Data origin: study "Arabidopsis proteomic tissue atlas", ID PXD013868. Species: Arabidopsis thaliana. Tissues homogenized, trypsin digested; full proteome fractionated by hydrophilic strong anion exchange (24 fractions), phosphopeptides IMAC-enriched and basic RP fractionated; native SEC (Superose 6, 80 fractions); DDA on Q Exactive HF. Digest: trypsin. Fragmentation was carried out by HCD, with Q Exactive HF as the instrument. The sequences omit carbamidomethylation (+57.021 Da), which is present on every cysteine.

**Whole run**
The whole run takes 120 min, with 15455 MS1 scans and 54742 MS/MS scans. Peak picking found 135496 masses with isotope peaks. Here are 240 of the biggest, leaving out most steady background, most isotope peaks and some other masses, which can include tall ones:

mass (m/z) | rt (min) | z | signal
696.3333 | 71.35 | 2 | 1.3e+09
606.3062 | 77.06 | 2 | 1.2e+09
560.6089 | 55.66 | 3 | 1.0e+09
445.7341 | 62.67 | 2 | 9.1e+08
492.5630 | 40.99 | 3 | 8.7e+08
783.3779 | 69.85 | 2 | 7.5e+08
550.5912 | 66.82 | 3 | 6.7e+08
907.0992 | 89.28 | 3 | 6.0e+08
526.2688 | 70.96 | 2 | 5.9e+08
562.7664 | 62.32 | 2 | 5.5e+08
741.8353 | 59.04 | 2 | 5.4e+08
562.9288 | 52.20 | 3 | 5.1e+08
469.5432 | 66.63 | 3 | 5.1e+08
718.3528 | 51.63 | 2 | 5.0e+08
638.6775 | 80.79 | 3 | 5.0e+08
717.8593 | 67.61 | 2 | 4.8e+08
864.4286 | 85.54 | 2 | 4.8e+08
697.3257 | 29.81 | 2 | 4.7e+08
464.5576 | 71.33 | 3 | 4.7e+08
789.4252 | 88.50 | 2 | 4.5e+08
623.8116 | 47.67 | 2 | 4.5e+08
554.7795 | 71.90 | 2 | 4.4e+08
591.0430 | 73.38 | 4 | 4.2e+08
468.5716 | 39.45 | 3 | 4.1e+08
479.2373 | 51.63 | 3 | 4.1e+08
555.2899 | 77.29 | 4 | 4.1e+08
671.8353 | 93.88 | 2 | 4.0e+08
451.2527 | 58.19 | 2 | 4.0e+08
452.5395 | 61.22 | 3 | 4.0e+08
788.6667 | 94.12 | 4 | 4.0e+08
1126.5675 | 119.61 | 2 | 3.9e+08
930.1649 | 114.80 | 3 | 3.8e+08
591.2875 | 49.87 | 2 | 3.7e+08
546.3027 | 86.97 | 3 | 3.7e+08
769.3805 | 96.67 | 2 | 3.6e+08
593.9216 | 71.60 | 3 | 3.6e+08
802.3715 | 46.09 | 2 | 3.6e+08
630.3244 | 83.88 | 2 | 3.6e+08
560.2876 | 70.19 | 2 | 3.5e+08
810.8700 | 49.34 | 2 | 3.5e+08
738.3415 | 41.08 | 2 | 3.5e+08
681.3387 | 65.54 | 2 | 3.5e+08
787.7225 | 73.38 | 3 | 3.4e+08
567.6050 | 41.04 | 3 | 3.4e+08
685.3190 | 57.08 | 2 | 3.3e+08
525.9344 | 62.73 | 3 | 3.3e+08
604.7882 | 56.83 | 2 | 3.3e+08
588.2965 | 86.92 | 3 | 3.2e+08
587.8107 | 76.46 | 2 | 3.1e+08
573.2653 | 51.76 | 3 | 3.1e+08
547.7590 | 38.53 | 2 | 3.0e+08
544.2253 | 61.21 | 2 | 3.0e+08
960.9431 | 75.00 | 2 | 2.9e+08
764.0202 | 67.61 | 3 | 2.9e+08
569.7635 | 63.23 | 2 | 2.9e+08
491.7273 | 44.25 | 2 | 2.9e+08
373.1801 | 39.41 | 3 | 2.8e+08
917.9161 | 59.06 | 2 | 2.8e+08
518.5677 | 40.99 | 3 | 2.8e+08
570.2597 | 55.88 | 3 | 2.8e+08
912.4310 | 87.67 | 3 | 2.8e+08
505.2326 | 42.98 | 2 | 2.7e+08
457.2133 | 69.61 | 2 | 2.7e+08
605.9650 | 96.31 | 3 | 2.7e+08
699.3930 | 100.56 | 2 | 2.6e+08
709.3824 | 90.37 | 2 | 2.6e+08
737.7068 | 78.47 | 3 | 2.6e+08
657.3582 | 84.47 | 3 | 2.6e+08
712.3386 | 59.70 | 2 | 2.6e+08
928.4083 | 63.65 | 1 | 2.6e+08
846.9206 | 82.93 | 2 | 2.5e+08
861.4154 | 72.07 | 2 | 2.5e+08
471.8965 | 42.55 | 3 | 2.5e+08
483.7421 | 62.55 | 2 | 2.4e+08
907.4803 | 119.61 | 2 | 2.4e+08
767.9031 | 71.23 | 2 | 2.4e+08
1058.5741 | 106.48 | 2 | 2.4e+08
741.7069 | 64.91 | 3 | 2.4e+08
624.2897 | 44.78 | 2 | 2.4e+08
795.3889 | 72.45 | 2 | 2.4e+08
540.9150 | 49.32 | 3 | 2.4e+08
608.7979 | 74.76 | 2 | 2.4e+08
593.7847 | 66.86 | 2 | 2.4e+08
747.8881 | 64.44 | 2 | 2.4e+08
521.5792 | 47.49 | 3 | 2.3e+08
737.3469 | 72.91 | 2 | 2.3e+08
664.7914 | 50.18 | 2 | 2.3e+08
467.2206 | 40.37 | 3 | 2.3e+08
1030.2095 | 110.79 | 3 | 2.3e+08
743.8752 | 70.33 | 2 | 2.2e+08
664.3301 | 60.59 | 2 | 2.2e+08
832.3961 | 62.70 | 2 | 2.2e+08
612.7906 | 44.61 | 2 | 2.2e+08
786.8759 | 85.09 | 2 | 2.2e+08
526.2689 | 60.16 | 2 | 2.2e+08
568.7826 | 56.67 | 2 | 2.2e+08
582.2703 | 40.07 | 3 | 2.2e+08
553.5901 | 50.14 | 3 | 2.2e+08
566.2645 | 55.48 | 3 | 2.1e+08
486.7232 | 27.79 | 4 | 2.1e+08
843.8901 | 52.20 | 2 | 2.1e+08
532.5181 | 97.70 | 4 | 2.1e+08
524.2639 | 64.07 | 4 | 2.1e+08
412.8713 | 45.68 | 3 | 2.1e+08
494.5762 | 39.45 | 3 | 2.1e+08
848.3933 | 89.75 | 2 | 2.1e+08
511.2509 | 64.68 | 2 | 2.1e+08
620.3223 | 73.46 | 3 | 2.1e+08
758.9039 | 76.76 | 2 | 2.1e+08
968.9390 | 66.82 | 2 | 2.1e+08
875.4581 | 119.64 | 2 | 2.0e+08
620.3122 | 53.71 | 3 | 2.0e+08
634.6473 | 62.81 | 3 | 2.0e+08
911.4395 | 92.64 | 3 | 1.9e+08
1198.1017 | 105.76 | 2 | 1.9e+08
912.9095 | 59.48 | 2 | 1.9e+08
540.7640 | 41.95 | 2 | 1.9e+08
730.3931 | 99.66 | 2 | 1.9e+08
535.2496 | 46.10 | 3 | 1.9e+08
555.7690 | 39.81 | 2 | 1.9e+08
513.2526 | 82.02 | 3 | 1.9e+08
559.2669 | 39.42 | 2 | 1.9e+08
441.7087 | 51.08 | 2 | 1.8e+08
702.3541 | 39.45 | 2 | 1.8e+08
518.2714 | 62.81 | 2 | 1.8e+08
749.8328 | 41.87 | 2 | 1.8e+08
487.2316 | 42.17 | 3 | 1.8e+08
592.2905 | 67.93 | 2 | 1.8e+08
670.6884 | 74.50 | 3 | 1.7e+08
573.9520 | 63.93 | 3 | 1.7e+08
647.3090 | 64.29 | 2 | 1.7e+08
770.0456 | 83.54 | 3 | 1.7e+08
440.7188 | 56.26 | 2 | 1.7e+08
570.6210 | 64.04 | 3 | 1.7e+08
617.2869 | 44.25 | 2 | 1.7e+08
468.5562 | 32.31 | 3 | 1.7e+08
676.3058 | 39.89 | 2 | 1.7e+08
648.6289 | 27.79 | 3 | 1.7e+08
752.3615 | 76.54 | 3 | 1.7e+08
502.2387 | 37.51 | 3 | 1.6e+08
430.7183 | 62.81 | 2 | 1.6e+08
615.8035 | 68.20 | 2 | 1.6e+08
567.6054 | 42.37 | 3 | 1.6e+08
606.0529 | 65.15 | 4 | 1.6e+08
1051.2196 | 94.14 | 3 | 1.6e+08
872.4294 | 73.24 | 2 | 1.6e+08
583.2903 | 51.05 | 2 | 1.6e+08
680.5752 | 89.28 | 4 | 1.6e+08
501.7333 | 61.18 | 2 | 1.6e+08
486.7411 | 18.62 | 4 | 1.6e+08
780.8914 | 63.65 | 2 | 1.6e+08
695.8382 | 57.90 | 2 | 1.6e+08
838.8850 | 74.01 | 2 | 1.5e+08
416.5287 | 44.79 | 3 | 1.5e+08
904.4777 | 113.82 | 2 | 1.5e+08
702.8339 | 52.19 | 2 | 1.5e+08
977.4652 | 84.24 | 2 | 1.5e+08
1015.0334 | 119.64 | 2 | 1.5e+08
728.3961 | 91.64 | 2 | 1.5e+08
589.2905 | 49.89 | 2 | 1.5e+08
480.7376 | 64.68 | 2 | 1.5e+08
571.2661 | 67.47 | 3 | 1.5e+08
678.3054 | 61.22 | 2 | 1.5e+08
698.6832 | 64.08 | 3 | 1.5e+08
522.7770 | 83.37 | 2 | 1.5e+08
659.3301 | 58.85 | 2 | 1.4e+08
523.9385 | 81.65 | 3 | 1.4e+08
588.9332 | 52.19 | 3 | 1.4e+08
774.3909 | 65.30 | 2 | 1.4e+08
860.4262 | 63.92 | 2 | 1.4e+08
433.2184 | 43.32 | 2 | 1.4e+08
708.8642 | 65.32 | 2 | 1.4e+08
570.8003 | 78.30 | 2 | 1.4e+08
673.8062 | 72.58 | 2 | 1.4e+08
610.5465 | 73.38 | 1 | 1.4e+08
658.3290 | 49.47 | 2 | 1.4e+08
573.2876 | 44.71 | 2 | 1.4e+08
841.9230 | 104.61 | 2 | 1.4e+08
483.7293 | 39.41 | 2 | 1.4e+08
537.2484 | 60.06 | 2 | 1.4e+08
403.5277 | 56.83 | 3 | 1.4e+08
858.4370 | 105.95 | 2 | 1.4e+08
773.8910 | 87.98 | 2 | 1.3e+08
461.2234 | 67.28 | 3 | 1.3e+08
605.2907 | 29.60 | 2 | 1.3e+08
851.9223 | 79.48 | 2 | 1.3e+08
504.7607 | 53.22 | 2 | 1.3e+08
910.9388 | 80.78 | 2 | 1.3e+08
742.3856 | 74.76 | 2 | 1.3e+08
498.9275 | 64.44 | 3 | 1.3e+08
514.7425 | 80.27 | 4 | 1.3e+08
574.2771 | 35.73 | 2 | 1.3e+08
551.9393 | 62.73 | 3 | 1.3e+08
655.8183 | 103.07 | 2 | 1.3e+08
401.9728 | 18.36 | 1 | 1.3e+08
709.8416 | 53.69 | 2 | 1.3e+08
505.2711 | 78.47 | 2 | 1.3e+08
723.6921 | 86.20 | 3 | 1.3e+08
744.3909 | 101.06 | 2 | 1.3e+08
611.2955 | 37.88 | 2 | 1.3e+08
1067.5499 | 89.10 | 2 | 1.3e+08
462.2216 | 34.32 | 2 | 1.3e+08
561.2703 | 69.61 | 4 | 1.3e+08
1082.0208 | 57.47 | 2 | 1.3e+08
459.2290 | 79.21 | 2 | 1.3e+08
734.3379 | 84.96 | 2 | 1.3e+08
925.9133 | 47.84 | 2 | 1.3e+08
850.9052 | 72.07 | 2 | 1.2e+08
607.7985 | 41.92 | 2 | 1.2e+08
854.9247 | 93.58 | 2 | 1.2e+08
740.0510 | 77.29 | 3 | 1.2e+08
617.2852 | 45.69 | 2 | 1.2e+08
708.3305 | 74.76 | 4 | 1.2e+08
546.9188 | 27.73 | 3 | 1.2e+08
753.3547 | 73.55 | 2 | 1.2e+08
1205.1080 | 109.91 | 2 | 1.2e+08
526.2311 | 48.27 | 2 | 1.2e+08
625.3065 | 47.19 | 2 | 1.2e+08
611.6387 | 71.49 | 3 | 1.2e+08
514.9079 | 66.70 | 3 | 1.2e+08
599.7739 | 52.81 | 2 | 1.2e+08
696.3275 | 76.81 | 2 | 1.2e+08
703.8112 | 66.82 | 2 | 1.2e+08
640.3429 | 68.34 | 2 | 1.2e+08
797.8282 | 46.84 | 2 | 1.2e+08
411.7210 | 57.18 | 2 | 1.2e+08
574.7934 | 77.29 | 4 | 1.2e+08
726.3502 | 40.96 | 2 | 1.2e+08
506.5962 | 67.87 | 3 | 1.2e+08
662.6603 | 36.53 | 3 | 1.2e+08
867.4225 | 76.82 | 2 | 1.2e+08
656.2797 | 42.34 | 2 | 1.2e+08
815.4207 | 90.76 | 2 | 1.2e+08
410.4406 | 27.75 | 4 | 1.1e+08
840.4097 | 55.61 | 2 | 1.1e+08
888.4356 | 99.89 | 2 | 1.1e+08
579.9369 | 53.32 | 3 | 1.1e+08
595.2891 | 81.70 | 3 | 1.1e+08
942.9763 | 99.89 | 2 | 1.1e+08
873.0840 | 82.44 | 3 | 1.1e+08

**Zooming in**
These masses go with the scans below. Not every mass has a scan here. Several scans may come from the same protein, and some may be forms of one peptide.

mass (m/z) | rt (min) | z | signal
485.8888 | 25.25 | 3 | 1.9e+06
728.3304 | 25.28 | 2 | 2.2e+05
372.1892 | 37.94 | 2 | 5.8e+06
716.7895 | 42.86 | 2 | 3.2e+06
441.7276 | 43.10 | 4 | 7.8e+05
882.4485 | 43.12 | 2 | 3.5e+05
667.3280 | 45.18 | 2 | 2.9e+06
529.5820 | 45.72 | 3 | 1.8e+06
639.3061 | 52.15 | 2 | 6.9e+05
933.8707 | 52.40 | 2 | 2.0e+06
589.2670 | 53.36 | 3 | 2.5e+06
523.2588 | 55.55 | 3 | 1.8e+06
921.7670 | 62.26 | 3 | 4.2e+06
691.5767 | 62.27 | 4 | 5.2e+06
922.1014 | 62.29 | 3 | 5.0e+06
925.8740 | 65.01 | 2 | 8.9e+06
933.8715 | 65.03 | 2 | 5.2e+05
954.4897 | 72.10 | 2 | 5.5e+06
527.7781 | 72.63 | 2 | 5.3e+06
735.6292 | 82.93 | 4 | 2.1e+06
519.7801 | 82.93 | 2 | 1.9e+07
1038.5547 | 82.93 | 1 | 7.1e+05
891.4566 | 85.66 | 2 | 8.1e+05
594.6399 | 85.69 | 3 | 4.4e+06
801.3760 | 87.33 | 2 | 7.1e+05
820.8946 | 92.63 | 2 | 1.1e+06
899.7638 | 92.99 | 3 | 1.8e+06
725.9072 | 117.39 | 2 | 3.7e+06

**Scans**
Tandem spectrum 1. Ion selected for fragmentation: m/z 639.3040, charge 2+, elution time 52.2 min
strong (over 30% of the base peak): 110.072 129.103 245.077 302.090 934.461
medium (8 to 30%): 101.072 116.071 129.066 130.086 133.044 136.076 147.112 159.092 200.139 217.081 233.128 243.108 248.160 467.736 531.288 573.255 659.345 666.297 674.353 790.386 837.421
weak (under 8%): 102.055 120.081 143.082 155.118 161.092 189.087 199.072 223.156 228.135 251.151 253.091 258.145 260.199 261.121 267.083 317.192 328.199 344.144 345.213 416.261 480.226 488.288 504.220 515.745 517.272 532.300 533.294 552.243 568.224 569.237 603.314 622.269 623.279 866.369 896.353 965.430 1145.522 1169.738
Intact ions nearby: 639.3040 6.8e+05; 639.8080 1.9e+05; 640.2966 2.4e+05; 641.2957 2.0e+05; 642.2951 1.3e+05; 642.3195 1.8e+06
Fragment matches:
147.112	y1
260.199	y2
488.288	y5
603.314	y6
674.353	y7
837.421	y8
934.461	y9
467.736	y9 2+
517.272	y10 2+
245.077	b2
344.144	b3
129.103	y1-H2O
130.086	y1-NH3
217.081	a2
102.055	imm. E
136.076	imm. Y
Possible peptides: {"DEVPYAN(deam)GNGLK": "95%"}
From: Serine/arginine-rich splicing factor RSZ22A (RSZ22A, Q9SJA6)

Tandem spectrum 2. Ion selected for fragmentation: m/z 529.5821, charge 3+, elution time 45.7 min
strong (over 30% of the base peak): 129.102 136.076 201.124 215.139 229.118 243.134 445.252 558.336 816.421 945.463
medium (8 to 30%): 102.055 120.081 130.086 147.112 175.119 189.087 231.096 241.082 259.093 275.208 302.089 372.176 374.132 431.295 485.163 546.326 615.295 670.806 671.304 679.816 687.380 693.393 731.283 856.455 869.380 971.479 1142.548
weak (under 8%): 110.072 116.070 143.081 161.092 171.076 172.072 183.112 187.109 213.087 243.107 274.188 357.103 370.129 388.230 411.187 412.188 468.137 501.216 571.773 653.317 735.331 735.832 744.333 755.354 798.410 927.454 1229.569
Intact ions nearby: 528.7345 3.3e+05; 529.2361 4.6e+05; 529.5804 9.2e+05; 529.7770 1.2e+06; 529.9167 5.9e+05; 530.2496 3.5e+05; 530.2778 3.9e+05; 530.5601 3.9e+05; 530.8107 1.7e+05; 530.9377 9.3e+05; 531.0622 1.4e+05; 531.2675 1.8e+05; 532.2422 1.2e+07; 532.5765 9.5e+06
Fragment matches:
147.112	y1
275.208	y2
431.295	y4
546.326	y5
693.393	y6
856.455	y7
971.479	y8
1142.548	y10
571.773	y10 2+
1229.569	y11
615.295	y11 2+
679.816	y12 2+
744.333	y13 2+
229.118	b2
731.283	b7
129.102	y1-H2O
130.086	y1-NH3
670.806	y12-H2O 2+
671.304	y12-NH3 2+
735.331	y13-H2O 2+
735.832	y13-NH3 2+
201.124	a2
374.132	int. SGND
102.055	imm. E
120.081	imm. F
136.076	imm. Y
Possible peptides: {"VEESGNDYFDGVKK": "99%"}
From: hypothetical protein (AT9943_LOCUS6419, A0A7G2E8J8)
Likely co-fragmented peptide: IEEELGNVR (2+), giving y1 175.119, b2 243.134, y2 274.188, b3 372.176, y3 388.230, y4 445.252, b4 501.216, y5 558.336, y6 687.380, y7 816.421, y8 945.463

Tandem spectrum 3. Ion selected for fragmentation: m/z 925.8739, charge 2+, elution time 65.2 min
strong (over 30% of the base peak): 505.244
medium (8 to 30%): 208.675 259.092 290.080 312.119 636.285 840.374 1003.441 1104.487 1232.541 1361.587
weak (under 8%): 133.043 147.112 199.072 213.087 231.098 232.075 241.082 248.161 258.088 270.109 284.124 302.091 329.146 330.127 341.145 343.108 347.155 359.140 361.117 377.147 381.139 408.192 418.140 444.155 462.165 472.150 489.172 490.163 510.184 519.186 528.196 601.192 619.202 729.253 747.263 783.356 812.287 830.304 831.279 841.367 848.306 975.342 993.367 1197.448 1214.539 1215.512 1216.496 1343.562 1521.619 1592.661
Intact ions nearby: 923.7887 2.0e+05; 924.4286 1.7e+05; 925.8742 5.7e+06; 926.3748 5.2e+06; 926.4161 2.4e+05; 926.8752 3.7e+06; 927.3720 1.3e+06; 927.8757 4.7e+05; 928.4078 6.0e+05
Fragment matches:
147.112	y1
248.161	y2
408.192	y3
505.244	y4
636.285	y5
783.356	y6
840.374	y7
1003.441	y8
1104.487	y9
1232.541	y10
1361.587	y11
1521.619	y12
1592.661	y13
259.092	b2
330.127	b3
490.163	b4
619.202	b5
747.263	b6
848.306	b7
1214.539	y10-H2O
1215.512	y10-NH3
241.082	b2-H2O
312.119	b3-H2O
472.150	b4-H2O
601.192	b5-H2O
729.253	b6-H2O
830.304	b7-H2O
831.279	b7-NH3
993.367	b8-H2O
1197.448	b10-H2O
231.098	a2
462.165	a4
232.075	int. AC
290.080	int. CE
343.108	int. EAC-H2O
359.140	int. PCT
361.117	int. EAC
418.140	int. CEQ
519.186	int. CEQT
133.043	imm. C(cam)
Possible peptides: {"EEACEQTYGFMPCTK": "99%"}
From: Sodium/calcium exchanger NCL (NCL, Q8L636)

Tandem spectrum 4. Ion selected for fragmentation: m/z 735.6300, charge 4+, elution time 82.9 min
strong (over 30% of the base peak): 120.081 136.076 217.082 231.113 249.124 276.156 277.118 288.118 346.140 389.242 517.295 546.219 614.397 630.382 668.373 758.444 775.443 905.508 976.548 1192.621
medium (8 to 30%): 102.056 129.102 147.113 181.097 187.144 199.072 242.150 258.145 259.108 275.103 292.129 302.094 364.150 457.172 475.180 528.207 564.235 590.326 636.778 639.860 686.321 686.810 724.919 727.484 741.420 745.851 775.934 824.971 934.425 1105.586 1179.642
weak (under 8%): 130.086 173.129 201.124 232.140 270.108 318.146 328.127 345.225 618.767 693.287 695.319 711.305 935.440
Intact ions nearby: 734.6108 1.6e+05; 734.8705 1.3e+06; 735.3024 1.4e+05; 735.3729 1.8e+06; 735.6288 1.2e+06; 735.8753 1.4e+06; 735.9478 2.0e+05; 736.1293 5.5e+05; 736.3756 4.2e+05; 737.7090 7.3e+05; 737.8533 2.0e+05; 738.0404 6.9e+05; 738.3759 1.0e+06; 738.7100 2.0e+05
Fragment matches:
232.140	y2
345.225	y3
614.397	y6
727.484	y7
1179.642	y11
590.326	y11 2+
639.860	y12 2+
668.373	y13 2+
724.919	y14 2+
775.443	y15 2+
517.295	y15 3+
824.971	y16 2+
292.129	b2
695.319	b12 2+
745.851	b13 2+
976.548	y9-NH3
275.103	b2-NH3
636.778	b11-H2O 2+
686.321	b12-H2O 2+
686.810	b12-NH3 2+
270.108	int. EAS-H2O
288.118	int. EAS
102.056	imm. E
136.076	imm. Y
Possible peptides: {"YQN(deam)HKEEASTTVTIGVADEHIGLVLGR selected as M+1": "85%", "YQNHKEEASTTVTIGVADEHIGLVLGR selected as M+2": "5%"}
A deamidated peptide is hard to tell from a heavier isotope of the unmodified one.
From: Protein BTR1 (BTR1, Q9LZ82)

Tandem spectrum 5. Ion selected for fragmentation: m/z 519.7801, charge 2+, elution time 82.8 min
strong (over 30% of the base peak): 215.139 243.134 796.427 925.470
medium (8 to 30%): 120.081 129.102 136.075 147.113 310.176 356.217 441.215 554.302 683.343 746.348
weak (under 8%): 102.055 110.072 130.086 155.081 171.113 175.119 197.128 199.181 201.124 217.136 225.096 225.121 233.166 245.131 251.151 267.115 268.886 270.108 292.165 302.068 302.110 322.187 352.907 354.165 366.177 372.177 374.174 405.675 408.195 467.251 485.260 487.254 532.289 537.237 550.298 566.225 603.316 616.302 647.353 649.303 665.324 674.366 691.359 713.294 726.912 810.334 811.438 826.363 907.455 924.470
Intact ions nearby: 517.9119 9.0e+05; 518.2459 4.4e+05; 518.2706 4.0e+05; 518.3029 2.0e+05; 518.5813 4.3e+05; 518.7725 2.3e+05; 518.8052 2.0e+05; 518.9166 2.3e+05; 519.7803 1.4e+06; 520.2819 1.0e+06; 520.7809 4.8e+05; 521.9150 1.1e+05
Fragment matches:
147.113	y1
310.176	y2
441.215	y3
554.302	y4
683.343	y5
796.427	y6
925.470	y7
243.134	b2
356.217	b3
485.260	b4
129.102	y1-H2O
130.086	y1-NH3
292.165	y2-H2O
907.455	y7-H2O
225.121	b2-H2O
467.251	b4-H2O
215.139	a2
217.136	int. LM-CO
245.131	int. LM
354.165	int. ELE-H2O
372.177	int. ELE
374.174	int. ELM
408.195	int. LMY
487.254	int. LELM
537.237	int. ELMY
102.055	imm. E
136.075	imm. Y
Possible peptides: {"LELELMYK": "99%"}
From: Gb|AAD26879.1 (Q9FG63)

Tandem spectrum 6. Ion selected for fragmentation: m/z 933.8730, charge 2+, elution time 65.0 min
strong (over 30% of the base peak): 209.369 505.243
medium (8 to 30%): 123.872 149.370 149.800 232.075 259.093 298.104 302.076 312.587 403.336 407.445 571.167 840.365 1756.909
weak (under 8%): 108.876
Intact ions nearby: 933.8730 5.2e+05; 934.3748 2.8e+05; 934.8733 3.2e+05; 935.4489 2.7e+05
Fragment matches:
505.243	y4
259.093	b2
Possible peptides: {"EEACEQTYGFM(ox)PCTK": "60%", "something unlisted": "40%"}
From: Sodium/calcium exchanger NCL (NCL, Q8L636), if the peptide is right

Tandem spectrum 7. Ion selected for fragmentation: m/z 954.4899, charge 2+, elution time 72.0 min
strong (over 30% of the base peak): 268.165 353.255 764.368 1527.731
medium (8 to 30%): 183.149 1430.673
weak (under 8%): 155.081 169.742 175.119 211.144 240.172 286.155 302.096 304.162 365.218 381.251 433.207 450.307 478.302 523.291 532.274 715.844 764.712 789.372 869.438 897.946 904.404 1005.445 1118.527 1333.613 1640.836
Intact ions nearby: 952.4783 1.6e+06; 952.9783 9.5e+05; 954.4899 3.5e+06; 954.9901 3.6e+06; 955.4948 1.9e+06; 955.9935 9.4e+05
Fragment matches:
175.119	y1
304.162	y2
433.207	y3
532.274	y4
789.372	y6
904.404	y7
1005.445	y8
1118.527	y9
1333.613	y11
1430.673	y12
715.844	y12 2+
1527.731	y13
764.368	y13 2+
1640.836	y14
869.438	y15 2+
897.946	y16 2+
268.165	b3
381.251	b4
478.302	b5
286.155	y2-H2O
240.172	a3
353.255	a4
450.307	a5
155.081	int. GP
183.149	int. PL-CO
211.144	int. PL
365.218	int. GPLP
523.291	int. PPSQL
Possible peptides: {"LGPLPPSQLTDQEVEER": "99%"}
From: Probable splicing factor 3A subunit 1 (At1g14650, Q8RXF1)

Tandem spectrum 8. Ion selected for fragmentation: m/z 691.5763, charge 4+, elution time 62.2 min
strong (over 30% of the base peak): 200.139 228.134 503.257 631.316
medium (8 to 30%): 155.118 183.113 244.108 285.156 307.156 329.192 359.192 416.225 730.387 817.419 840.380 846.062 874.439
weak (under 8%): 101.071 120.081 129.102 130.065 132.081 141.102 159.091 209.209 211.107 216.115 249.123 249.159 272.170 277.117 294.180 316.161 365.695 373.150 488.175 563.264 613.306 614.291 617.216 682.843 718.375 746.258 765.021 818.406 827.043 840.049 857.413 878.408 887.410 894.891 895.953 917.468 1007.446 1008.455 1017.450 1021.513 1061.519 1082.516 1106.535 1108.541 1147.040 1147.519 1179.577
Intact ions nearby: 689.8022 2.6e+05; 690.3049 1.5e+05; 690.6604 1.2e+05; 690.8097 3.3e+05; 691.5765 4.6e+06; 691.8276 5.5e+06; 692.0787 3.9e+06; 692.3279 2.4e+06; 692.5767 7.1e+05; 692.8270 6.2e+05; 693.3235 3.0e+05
Fragment matches:
272.170	y2
329.192	y3
416.225	y4
503.257	y5
631.316	y6
316.161	y6 2+
730.387	y7
365.695	y7 2+
817.419	y8
874.439	y9
1021.513	y10
1108.541	y11
1179.577	y12
895.953	y17 2+
1082.516	y20 2+
1147.040	y21 2+
765.021	y21 3+
827.043	y22 3+
846.062	y23 3+
228.134	b2
285.156	b3
1017.450	b18 2+
613.306	y6-H2O
614.291	y6-NH3
307.156	y6-H2O 2+
857.413	y9-NH3
211.107	b2-NH3
1008.455	b18-H2O 2+
200.139	a2
216.115	int. GW-CO
244.108	int. GW
373.150	int. GWE
488.175	int. GWED
101.071	imm. Q
120.081	imm. F
159.091	imm. W
Possible peptides: {"NLGWEDEEPKKEEASFGSVQSSGPR": "99%"}
From: Uncharacterized protein T13M11.5 (T13M11.5, Q9SYA5)

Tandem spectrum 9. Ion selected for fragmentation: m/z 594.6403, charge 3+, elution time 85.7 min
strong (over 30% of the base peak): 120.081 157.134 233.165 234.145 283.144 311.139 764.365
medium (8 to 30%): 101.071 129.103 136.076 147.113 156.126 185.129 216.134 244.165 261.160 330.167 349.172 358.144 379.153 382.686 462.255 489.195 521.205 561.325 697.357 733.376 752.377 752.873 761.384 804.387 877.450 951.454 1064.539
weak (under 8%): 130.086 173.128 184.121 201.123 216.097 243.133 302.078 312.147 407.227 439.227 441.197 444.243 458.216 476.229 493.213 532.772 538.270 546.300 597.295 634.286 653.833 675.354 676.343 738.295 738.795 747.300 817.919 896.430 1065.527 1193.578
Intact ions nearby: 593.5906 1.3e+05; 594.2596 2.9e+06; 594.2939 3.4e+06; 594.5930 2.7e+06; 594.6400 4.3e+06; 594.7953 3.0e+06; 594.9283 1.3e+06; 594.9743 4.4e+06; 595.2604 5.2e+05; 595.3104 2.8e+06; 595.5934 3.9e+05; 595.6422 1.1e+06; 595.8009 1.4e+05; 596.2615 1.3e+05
Fragment matches:
147.113	y1
546.300	y4
804.387	y6
951.454	y7
476.229	y7 2+
1064.539	y8
532.772	y8 2+
1193.578	y9
597.295	y9 2+
653.833	y10 2+
697.357	y11 2+
761.384	y12 2+
817.919	y13 2+
261.160	b2
129.103	y1-H2O
130.086	y1-NH3
752.377	y12-H2O 2+
752.873	y12-NH3 2+
233.165	a2
330.167	int. SLE
101.071	imm. Q
120.081	imm. F
Possible peptides: {"FLQSLELFEENERK": "99%"}
From: Gb|AAD26879.1 (Q9FG63)

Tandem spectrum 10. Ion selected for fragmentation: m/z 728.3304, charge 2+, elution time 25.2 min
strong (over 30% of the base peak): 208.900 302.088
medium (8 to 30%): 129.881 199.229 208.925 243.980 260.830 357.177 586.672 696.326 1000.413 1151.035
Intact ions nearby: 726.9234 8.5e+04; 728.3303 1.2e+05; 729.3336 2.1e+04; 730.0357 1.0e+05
Fragment matches:
1000.413	y8
357.177	b3
696.326	prec-CH4SO 2+
Possible peptides: {"IENVHDEEAPM(ox)R": "60%", "something unlisted": "40%"}
From: Probable splicing factor 3A subunit 1 (At1g14650, Q8RXF1), if the peptide is right

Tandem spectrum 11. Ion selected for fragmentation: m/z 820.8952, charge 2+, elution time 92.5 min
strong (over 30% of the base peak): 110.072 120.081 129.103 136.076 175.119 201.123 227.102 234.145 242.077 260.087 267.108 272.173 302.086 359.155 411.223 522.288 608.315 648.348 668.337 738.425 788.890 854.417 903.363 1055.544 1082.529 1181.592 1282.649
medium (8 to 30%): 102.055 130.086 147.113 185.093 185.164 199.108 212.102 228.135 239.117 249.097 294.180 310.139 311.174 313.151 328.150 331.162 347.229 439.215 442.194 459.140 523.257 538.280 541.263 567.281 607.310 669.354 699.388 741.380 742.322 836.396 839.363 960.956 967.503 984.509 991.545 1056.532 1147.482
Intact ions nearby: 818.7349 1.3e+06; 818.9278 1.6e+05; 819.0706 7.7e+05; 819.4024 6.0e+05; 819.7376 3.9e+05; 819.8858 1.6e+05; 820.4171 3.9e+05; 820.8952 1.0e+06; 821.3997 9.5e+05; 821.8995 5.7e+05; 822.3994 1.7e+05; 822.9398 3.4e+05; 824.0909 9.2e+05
Fragment matches:
175.119	y1
567.281	y5
668.337	y6
854.417	y7
967.503	y8
1082.529	y9
1181.592	y10
1282.649	y11
260.087	b3
359.155	b4
836.396	y7-H2O
242.077	b3-H2O
442.194	b5-H2O
541.263	b6-H2O
331.162	a4
136.076	imm. Y
Possible peptides: {"DSGVTVDIWTSYAAR": "99%"}
From: Sodium/calcium exchanger NCL (NCL, Q8L636)

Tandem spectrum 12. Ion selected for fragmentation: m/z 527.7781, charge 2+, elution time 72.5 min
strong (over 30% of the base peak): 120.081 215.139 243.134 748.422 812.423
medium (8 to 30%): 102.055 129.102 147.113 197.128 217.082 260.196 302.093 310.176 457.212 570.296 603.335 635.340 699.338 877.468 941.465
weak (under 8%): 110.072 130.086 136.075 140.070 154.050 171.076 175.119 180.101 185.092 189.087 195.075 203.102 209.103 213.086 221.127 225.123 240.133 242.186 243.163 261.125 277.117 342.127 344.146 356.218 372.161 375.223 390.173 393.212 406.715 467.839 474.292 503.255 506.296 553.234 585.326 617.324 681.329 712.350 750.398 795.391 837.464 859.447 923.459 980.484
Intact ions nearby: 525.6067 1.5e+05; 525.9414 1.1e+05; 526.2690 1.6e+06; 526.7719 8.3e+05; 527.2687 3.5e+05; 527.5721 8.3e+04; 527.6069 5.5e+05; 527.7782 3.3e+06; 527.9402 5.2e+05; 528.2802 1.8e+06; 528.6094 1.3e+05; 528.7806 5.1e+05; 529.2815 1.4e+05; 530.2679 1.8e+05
Relative to scan 5, this peptide measures about 16.00 Da heavier. Recurring here: that scan's b2, b3, y1 and y2. Moved by the same mass: that scan's y3 to 457.212, y4 to 570.296, y5 to 699.338, y6 to 812.423, y7 to 941.465.
Fragment matches:
147.113	y1
310.176	y2
457.212	y3
570.296	y4
699.338	y5
812.423	y6
406.715	y6 2+
941.465	y7
243.134	b2
356.218	b3
129.102	y1-H2O
130.086	y1-NH3
393.212	y3-CH4SO
506.296	y4-CH4SO
635.340	y5-CH4SO
681.329	y5-H2O
748.422	y6-CH4SO
795.391	y6-NH3
877.468	y7-CH4SO
923.459	y7-H2O
225.123	b2-H2O
215.139	a2
261.125	int. LM(ox)
372.161	int. ELM(ox)-H2O
390.173	int. ELM(ox)
503.255	int. LELM(ox)
553.234	int. ELM(ox)Y
102.055	imm. E
136.075	imm. Y
Possible peptides: {"LELELM(ox)YK": "99%"}
From: Gb|AAD26879.1 (Q9FG63)
Likely co-fragmented peptide: ETELKETFEVDLK (3+), giving y2 260.196, y3 375.223, y4 474.292, y5 603.335, y6 750.398

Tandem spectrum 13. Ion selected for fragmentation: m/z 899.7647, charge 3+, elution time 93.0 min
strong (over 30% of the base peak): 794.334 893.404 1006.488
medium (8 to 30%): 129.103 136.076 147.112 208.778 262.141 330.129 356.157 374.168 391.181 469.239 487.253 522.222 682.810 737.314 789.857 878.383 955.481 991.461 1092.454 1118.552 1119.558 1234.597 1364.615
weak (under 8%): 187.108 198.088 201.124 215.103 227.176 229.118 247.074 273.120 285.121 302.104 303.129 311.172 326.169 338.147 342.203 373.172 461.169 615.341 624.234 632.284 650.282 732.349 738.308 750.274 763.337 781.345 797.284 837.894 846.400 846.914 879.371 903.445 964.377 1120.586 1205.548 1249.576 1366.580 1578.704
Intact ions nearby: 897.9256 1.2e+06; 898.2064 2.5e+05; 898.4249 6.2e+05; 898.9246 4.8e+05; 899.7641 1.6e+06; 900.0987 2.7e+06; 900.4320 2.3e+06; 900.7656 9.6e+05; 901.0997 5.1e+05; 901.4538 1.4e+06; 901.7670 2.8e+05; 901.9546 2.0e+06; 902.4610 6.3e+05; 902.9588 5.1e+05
Fragment matches:
147.112	y1
262.141	y2
391.181	y3
522.222	y4
650.282	y5
737.314	y6
794.334	y7
893.404	y8
1006.488	y9
1119.558	y10
1234.597	y11
303.129	b4
374.168	b5
487.253	b6
615.341	b7
955.481	b10
1118.552	b11
1249.576	b12
1364.615	b13
682.810	b13 2+
732.349	b14 2+
1578.704	b15
789.857	b15 2+
846.400	b16 2+
129.103	y1-H2O
373.172	y3-H2O
198.088	b3-H2O
285.121	b4-H2O
356.157	b5-H2O
469.239	b6-H2O
781.345	b15-NH3 2+
837.894	b16-NH3 2+
187.108	int. DV-CO
201.124	int. DL-CO
215.103	int. DV
227.176	int. LL
229.118	int. DL
247.074	int. MD
273.120	int. GSQ
330.129	int. DVD
342.203	int. DLL
461.169	int. MDVD
750.274	int. PENYMD
136.076	imm. Y
Possible peptides: {"GSASAIKPENYMDVDLLVGSQMEDK": "99%"}
From: Uncharacterized protein T13M11.5 (T13M11.5, Q9SYA5)

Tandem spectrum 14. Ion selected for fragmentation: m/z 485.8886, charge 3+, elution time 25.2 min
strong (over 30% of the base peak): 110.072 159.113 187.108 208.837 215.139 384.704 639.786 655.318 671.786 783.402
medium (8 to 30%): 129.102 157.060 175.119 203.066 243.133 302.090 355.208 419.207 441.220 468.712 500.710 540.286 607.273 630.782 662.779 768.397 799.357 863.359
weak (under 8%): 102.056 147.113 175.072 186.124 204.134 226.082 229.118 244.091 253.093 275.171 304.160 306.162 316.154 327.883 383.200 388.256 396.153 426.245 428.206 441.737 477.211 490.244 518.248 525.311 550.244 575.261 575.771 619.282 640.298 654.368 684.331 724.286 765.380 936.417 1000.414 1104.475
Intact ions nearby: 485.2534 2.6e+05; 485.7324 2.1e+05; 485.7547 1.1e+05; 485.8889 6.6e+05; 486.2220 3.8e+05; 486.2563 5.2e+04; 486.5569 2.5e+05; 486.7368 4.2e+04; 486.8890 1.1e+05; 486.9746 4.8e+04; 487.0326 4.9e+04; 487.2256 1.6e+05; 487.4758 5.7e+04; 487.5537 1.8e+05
Fragment matches:
175.119	y1
419.207	y3
490.244	y4
619.282	y5
863.359	y7
1000.414	y8
500.710	y8 2+
550.244	y9 2+
607.273	y10 2+
671.786	y11 2+
243.133	b2
355.208	y3-CH4SO
426.245	y4-CH4SO
684.331	y6-CH4SO
799.357	y7-CH4SO
936.417	y8-CH4SO
468.712	y8-CH4SO 2+
518.248	y9-CH4SO 2+
639.786	y11-CH4SO 2+
662.779	y11-H2O 2+
215.139	a2
102.056	imm. E
110.072	imm. H
Possible peptides: {"IENVHDEEAPM(ox)R": "99%"}
From: Probable splicing factor 3A subunit 1 (At1g14650, Q8RXF1)

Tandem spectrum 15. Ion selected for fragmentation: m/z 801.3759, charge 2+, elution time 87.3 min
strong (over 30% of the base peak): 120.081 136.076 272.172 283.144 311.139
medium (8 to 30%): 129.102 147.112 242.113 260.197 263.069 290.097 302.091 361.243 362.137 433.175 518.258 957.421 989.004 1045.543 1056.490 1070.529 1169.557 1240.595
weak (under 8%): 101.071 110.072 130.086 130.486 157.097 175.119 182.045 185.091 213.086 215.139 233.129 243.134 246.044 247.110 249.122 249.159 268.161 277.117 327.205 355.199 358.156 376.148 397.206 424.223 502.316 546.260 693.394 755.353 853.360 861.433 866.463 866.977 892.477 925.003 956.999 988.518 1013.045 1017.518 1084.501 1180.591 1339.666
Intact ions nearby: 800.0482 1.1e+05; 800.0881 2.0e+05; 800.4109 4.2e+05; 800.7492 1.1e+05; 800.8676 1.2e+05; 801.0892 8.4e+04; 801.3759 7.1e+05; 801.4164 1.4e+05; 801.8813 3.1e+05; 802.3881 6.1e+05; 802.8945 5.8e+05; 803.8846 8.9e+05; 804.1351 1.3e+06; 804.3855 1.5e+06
Fragment matches:
147.112	y1
397.206	y3
755.353	y7
957.421	y9
1056.490	y10
1169.557	y11
1240.595	y12
1339.666	y13
263.069	b2
362.137	b3
433.175	b4
546.260	b5
129.102	y1-H2O
130.086	y1-NH3
853.360	y8-NH3
136.076	imm. Y
Possible peptides: {"DM(ox)VALVSDGVSDYSK": "90%"}
From: Inositol phosphorylceramide glucuronosyltransferase 1 (IPUT1, Q8GWB7)

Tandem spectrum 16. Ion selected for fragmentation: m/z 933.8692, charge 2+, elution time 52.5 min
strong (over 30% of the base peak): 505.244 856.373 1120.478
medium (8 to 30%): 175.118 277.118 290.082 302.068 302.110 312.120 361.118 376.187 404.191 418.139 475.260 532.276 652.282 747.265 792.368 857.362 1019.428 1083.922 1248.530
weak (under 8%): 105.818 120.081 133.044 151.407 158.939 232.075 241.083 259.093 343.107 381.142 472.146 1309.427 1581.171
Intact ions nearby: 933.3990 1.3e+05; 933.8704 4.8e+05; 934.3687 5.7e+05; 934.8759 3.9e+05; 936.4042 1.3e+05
Against scan 3, the neutral mass is about 15.99 Da heavier. The peaks in common include that scan's b2, b6 and y4. Moved by the same mass: scan 3's y5 to 652.282, y7 to 856.373, y8 to 1019.428, y9 to 1120.478, y10 to 1248.530.
Fragment matches:
505.244	y4
652.282	y5
856.373	y7
1019.428	y8
1120.478	y9
1248.530	y10
259.093	b2
747.265	b6
792.368	y7-CH4SO
241.083	b2-H2O
312.120	b3-H2O
472.146	b4-H2O
232.075	int. AC
290.082	int. CE
343.107	int. EAC-H2O
361.118	int. EAC
418.139	int. CEQ
120.081	imm. F
133.044	imm. C(cam)
Possible peptides: {"EEACEQTYGFM(ox)PCTK": "99%"}
From: Sodium/calcium exchanger NCL (NCL, Q8L636)

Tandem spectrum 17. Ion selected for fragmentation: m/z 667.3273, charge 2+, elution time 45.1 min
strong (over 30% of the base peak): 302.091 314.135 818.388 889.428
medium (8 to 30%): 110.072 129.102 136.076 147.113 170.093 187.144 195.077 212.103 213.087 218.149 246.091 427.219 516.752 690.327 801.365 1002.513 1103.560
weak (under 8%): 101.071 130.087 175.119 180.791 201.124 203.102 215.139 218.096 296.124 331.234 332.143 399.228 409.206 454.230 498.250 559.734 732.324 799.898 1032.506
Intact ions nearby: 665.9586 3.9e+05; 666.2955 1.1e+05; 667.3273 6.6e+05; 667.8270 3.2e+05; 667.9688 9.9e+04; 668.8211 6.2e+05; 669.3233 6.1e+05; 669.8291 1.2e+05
Fragment matches:
147.113	y1
218.149	y2
331.234	y3
690.327	y6
818.388	y7
889.428	y8
1002.513	y9
1103.560	y10
332.143	b3
129.102	y1-H2O
130.087	y1-NH3
201.124	y2-NH3
801.365	y7-NH3
213.087	b2-H2O
314.135	b3-H2O
427.219	b4-H2O
498.250	b5-H2O
203.102	a2
187.144	int. TL-CO
215.139	int. TL
101.071	imm. Q
Possible peptides: {"ETTLAQDDEIAK": "99%"}
From: Probable splicing factor 3A subunit 1 (At1g14650, Q8RXF1)

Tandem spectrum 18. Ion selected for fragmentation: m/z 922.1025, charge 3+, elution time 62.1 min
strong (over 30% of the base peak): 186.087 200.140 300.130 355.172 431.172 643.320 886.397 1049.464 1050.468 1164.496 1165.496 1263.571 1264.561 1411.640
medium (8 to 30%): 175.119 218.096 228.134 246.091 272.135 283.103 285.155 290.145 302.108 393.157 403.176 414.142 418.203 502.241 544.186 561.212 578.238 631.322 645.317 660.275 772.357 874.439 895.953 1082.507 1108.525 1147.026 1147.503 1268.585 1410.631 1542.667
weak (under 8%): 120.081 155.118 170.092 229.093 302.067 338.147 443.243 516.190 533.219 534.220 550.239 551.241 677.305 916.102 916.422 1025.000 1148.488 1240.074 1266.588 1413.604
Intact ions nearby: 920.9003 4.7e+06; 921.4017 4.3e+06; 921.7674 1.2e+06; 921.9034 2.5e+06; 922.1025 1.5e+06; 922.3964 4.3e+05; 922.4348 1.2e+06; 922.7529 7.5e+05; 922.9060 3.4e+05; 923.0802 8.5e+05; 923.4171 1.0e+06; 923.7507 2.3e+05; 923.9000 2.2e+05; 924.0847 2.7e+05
Fragment matches:
175.119	y1
631.322	y6
874.439	y9
1108.525	y11
895.953	y17 2+
1025.000	y19 2+
1082.507	y20 2+
1147.026	y21 2+
1240.074	y22 2+
1268.585	y23 2+
228.134	b2
285.155	b3
200.140	a2
916.102	prec-NH3 3+
120.081	imm. F
Possible peptides: {"NLGWEDEEPKKEEASFGSVQSSGPR selected as M+1": "90%"}
From: Uncharacterized protein T13M11.5 (T13M11.5, Q9SYA5)

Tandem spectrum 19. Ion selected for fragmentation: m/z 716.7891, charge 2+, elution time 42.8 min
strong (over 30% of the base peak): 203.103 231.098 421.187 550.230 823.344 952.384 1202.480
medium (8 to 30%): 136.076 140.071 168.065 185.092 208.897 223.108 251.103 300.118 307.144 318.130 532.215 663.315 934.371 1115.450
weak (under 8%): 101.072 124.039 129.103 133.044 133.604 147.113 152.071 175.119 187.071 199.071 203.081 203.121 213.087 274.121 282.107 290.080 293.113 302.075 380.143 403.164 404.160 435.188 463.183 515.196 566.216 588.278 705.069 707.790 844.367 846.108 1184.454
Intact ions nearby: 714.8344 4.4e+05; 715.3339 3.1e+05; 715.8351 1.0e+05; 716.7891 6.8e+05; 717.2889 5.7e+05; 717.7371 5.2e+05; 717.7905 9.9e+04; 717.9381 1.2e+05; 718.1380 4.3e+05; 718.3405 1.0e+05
Fragment matches:
147.113	y1
307.144	y2
421.187	y3
550.230	y4
663.315	y5
823.344	y6
952.384	y7
1115.450	y8
1202.480	y9
231.098	b2
318.130	b3
129.103	y1-H2O
404.160	y3-NH3
532.215	y4-H2O
934.371	y7-H2O
213.087	b2-H2O
300.118	b3-H2O
463.183	b4-H2O
203.103	a2
707.790	prec-H2O 2+
223.108	int. SY-CO
251.103	int. SY
274.121	int. CI
290.080	int. EC
293.113	int. YE
380.143	int. ESY
403.164	int. ECI
133.044	imm. C(cam)
136.076	imm. Y
Possible peptides: {"TESYECIENCK": "99%"}
From: hypothetical protein (AT9943_LOCUS6419, A0A7G2E8J8)

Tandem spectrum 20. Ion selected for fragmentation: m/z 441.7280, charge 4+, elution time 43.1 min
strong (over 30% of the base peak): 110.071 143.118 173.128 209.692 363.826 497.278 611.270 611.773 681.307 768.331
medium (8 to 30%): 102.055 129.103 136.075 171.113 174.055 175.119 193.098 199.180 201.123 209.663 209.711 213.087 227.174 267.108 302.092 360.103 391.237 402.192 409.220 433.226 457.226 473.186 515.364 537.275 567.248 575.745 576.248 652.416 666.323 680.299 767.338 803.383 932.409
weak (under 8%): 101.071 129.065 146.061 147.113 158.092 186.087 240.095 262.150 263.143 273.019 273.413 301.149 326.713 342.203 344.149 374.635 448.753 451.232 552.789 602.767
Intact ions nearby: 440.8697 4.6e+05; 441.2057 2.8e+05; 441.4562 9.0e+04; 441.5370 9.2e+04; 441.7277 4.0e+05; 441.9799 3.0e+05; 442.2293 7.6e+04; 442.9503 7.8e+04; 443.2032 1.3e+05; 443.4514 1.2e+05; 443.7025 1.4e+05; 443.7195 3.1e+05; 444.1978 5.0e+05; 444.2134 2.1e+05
Fragment matches:
147.113	y1
515.364	y4
652.416	y5
326.713	y5 2+
391.237	y6 2+
448.753	y7 2+
497.278	y8 2+
227.174	b2
342.203	b3
457.226	b4
129.103	y1-H2O
552.789	y9-NH3 2+
199.180	a2
360.103	int. DDE
473.186	int. LDDE
101.071	imm. Q
102.055	imm. E
110.071	imm. H
Possible peptides: {"LLDDEGQPDEHVIRK": "99%"}
From: Sodium/calcium exchanger NCL (NCL, Q8L636)

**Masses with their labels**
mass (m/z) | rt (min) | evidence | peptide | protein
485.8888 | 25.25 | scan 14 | IENVHDEEAPM(ox)R | At1g14650
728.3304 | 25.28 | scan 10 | IENVHDEEAPM(ox)R (uncertain) | At1g14650, if the peptide is right
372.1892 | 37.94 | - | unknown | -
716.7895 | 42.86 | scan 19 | TESYECIENCK | hypothetical protein (A0A7G2E8J8)
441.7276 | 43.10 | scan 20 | LLDDEGQPDEHVIRK | NCL
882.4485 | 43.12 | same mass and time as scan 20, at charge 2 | LLDDEGQPDEHVIRK | NCL
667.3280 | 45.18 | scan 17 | ETTLAQDDEIAK | At1g14650
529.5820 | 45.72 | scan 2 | VEESGNDYFDGVKK | hypothetical protein (A0A7G2E8J8)
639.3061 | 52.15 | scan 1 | DEVPYAN(deam)GNGLK | RSZ22A
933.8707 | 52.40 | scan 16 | EEACEQTYGFM(ox)PCTK | NCL
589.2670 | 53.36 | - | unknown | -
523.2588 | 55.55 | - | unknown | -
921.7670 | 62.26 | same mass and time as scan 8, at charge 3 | NLGWEDEEPKKEEASFGSVQSSGPR | T13M11.5
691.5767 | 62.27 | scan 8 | NLGWEDEEPKKEEASFGSVQSSGPR | T13M11.5
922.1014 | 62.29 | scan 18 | NLGWEDEEPKKEEASFGSVQSSGPR selected as M+1 | T13M11.5
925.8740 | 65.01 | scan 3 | EEACEQTYGFMPCTK | NCL
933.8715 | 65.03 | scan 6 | EEACEQTYGFM(ox)PCTK (uncertain) | NCL, if the peptide is right
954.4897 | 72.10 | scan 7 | LGPLPPSQLTDQEVEER | At1g14650
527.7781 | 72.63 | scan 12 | LELELM(ox)YK | Gb|AAD26879.1 (Q9FG63)
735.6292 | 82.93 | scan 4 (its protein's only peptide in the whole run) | YQN(deam)HKEEASTTVTIGVADEHIGLVLGR selected as M+1 | BTR1 (rests on one peptide)
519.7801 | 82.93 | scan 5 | LELELMYK | Gb|AAD26879.1 (Q9FG63)
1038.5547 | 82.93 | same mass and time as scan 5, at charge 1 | LELELMYK | Gb|AAD26879.1 (Q9FG63)
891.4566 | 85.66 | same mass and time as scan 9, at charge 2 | FLQSLELFEENERK | Gb|AAD26879.1 (Q9FG63)
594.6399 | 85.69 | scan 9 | FLQSLELFEENERK | Gb|AAD26879.1 (Q9FG63)
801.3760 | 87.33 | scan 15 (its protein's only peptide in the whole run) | DM(ox)VALVSDGVSDYSK | IPUT1 (rests on one peptide)
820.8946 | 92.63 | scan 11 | DSGVTVDIWTSYAAR | NCL
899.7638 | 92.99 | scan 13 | GSASAIKPENYMDVDLLVGSQMEDK | T13M11.5
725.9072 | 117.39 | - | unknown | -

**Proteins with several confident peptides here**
- Scans 2 and 19: 2 peptides of hypothetical protein (AT9943_LOCUS6419, A0A7G2E8J8). These scans cover residues 121-131 and 159-172 of its 351 residues.
- Scans 3, 11, 16 and 20: 3 peptides of Sodium/calcium exchanger NCL (NCL, Q8L636). These scans cover residues 63-77, 197-211 and 292-306 of its 585 residues. Scan 6 may belong here too.
- Scans 5, 9 and 12: 2 peptides of Gb|AAD26879.1 (Q9FG63). These scans cover residues 149-162 and 355-362 of its 429 residues.
- Scans 7, 14 and 17: 3 peptides of Probable splicing factor 3A subunit 1 (At1g14650, Q8RXF1). These scans cover residues 19-35, 379-390 and 452-463 of its 785 residues. Scan 10 may belong here too.
- Scans 8, 13 and 18: 2 peptides of Uncharacterized protein T13M11.5 (T13M11.5, Q9SYA5). These scans cover residues 739-763 and 821-845 of its 1188 residues.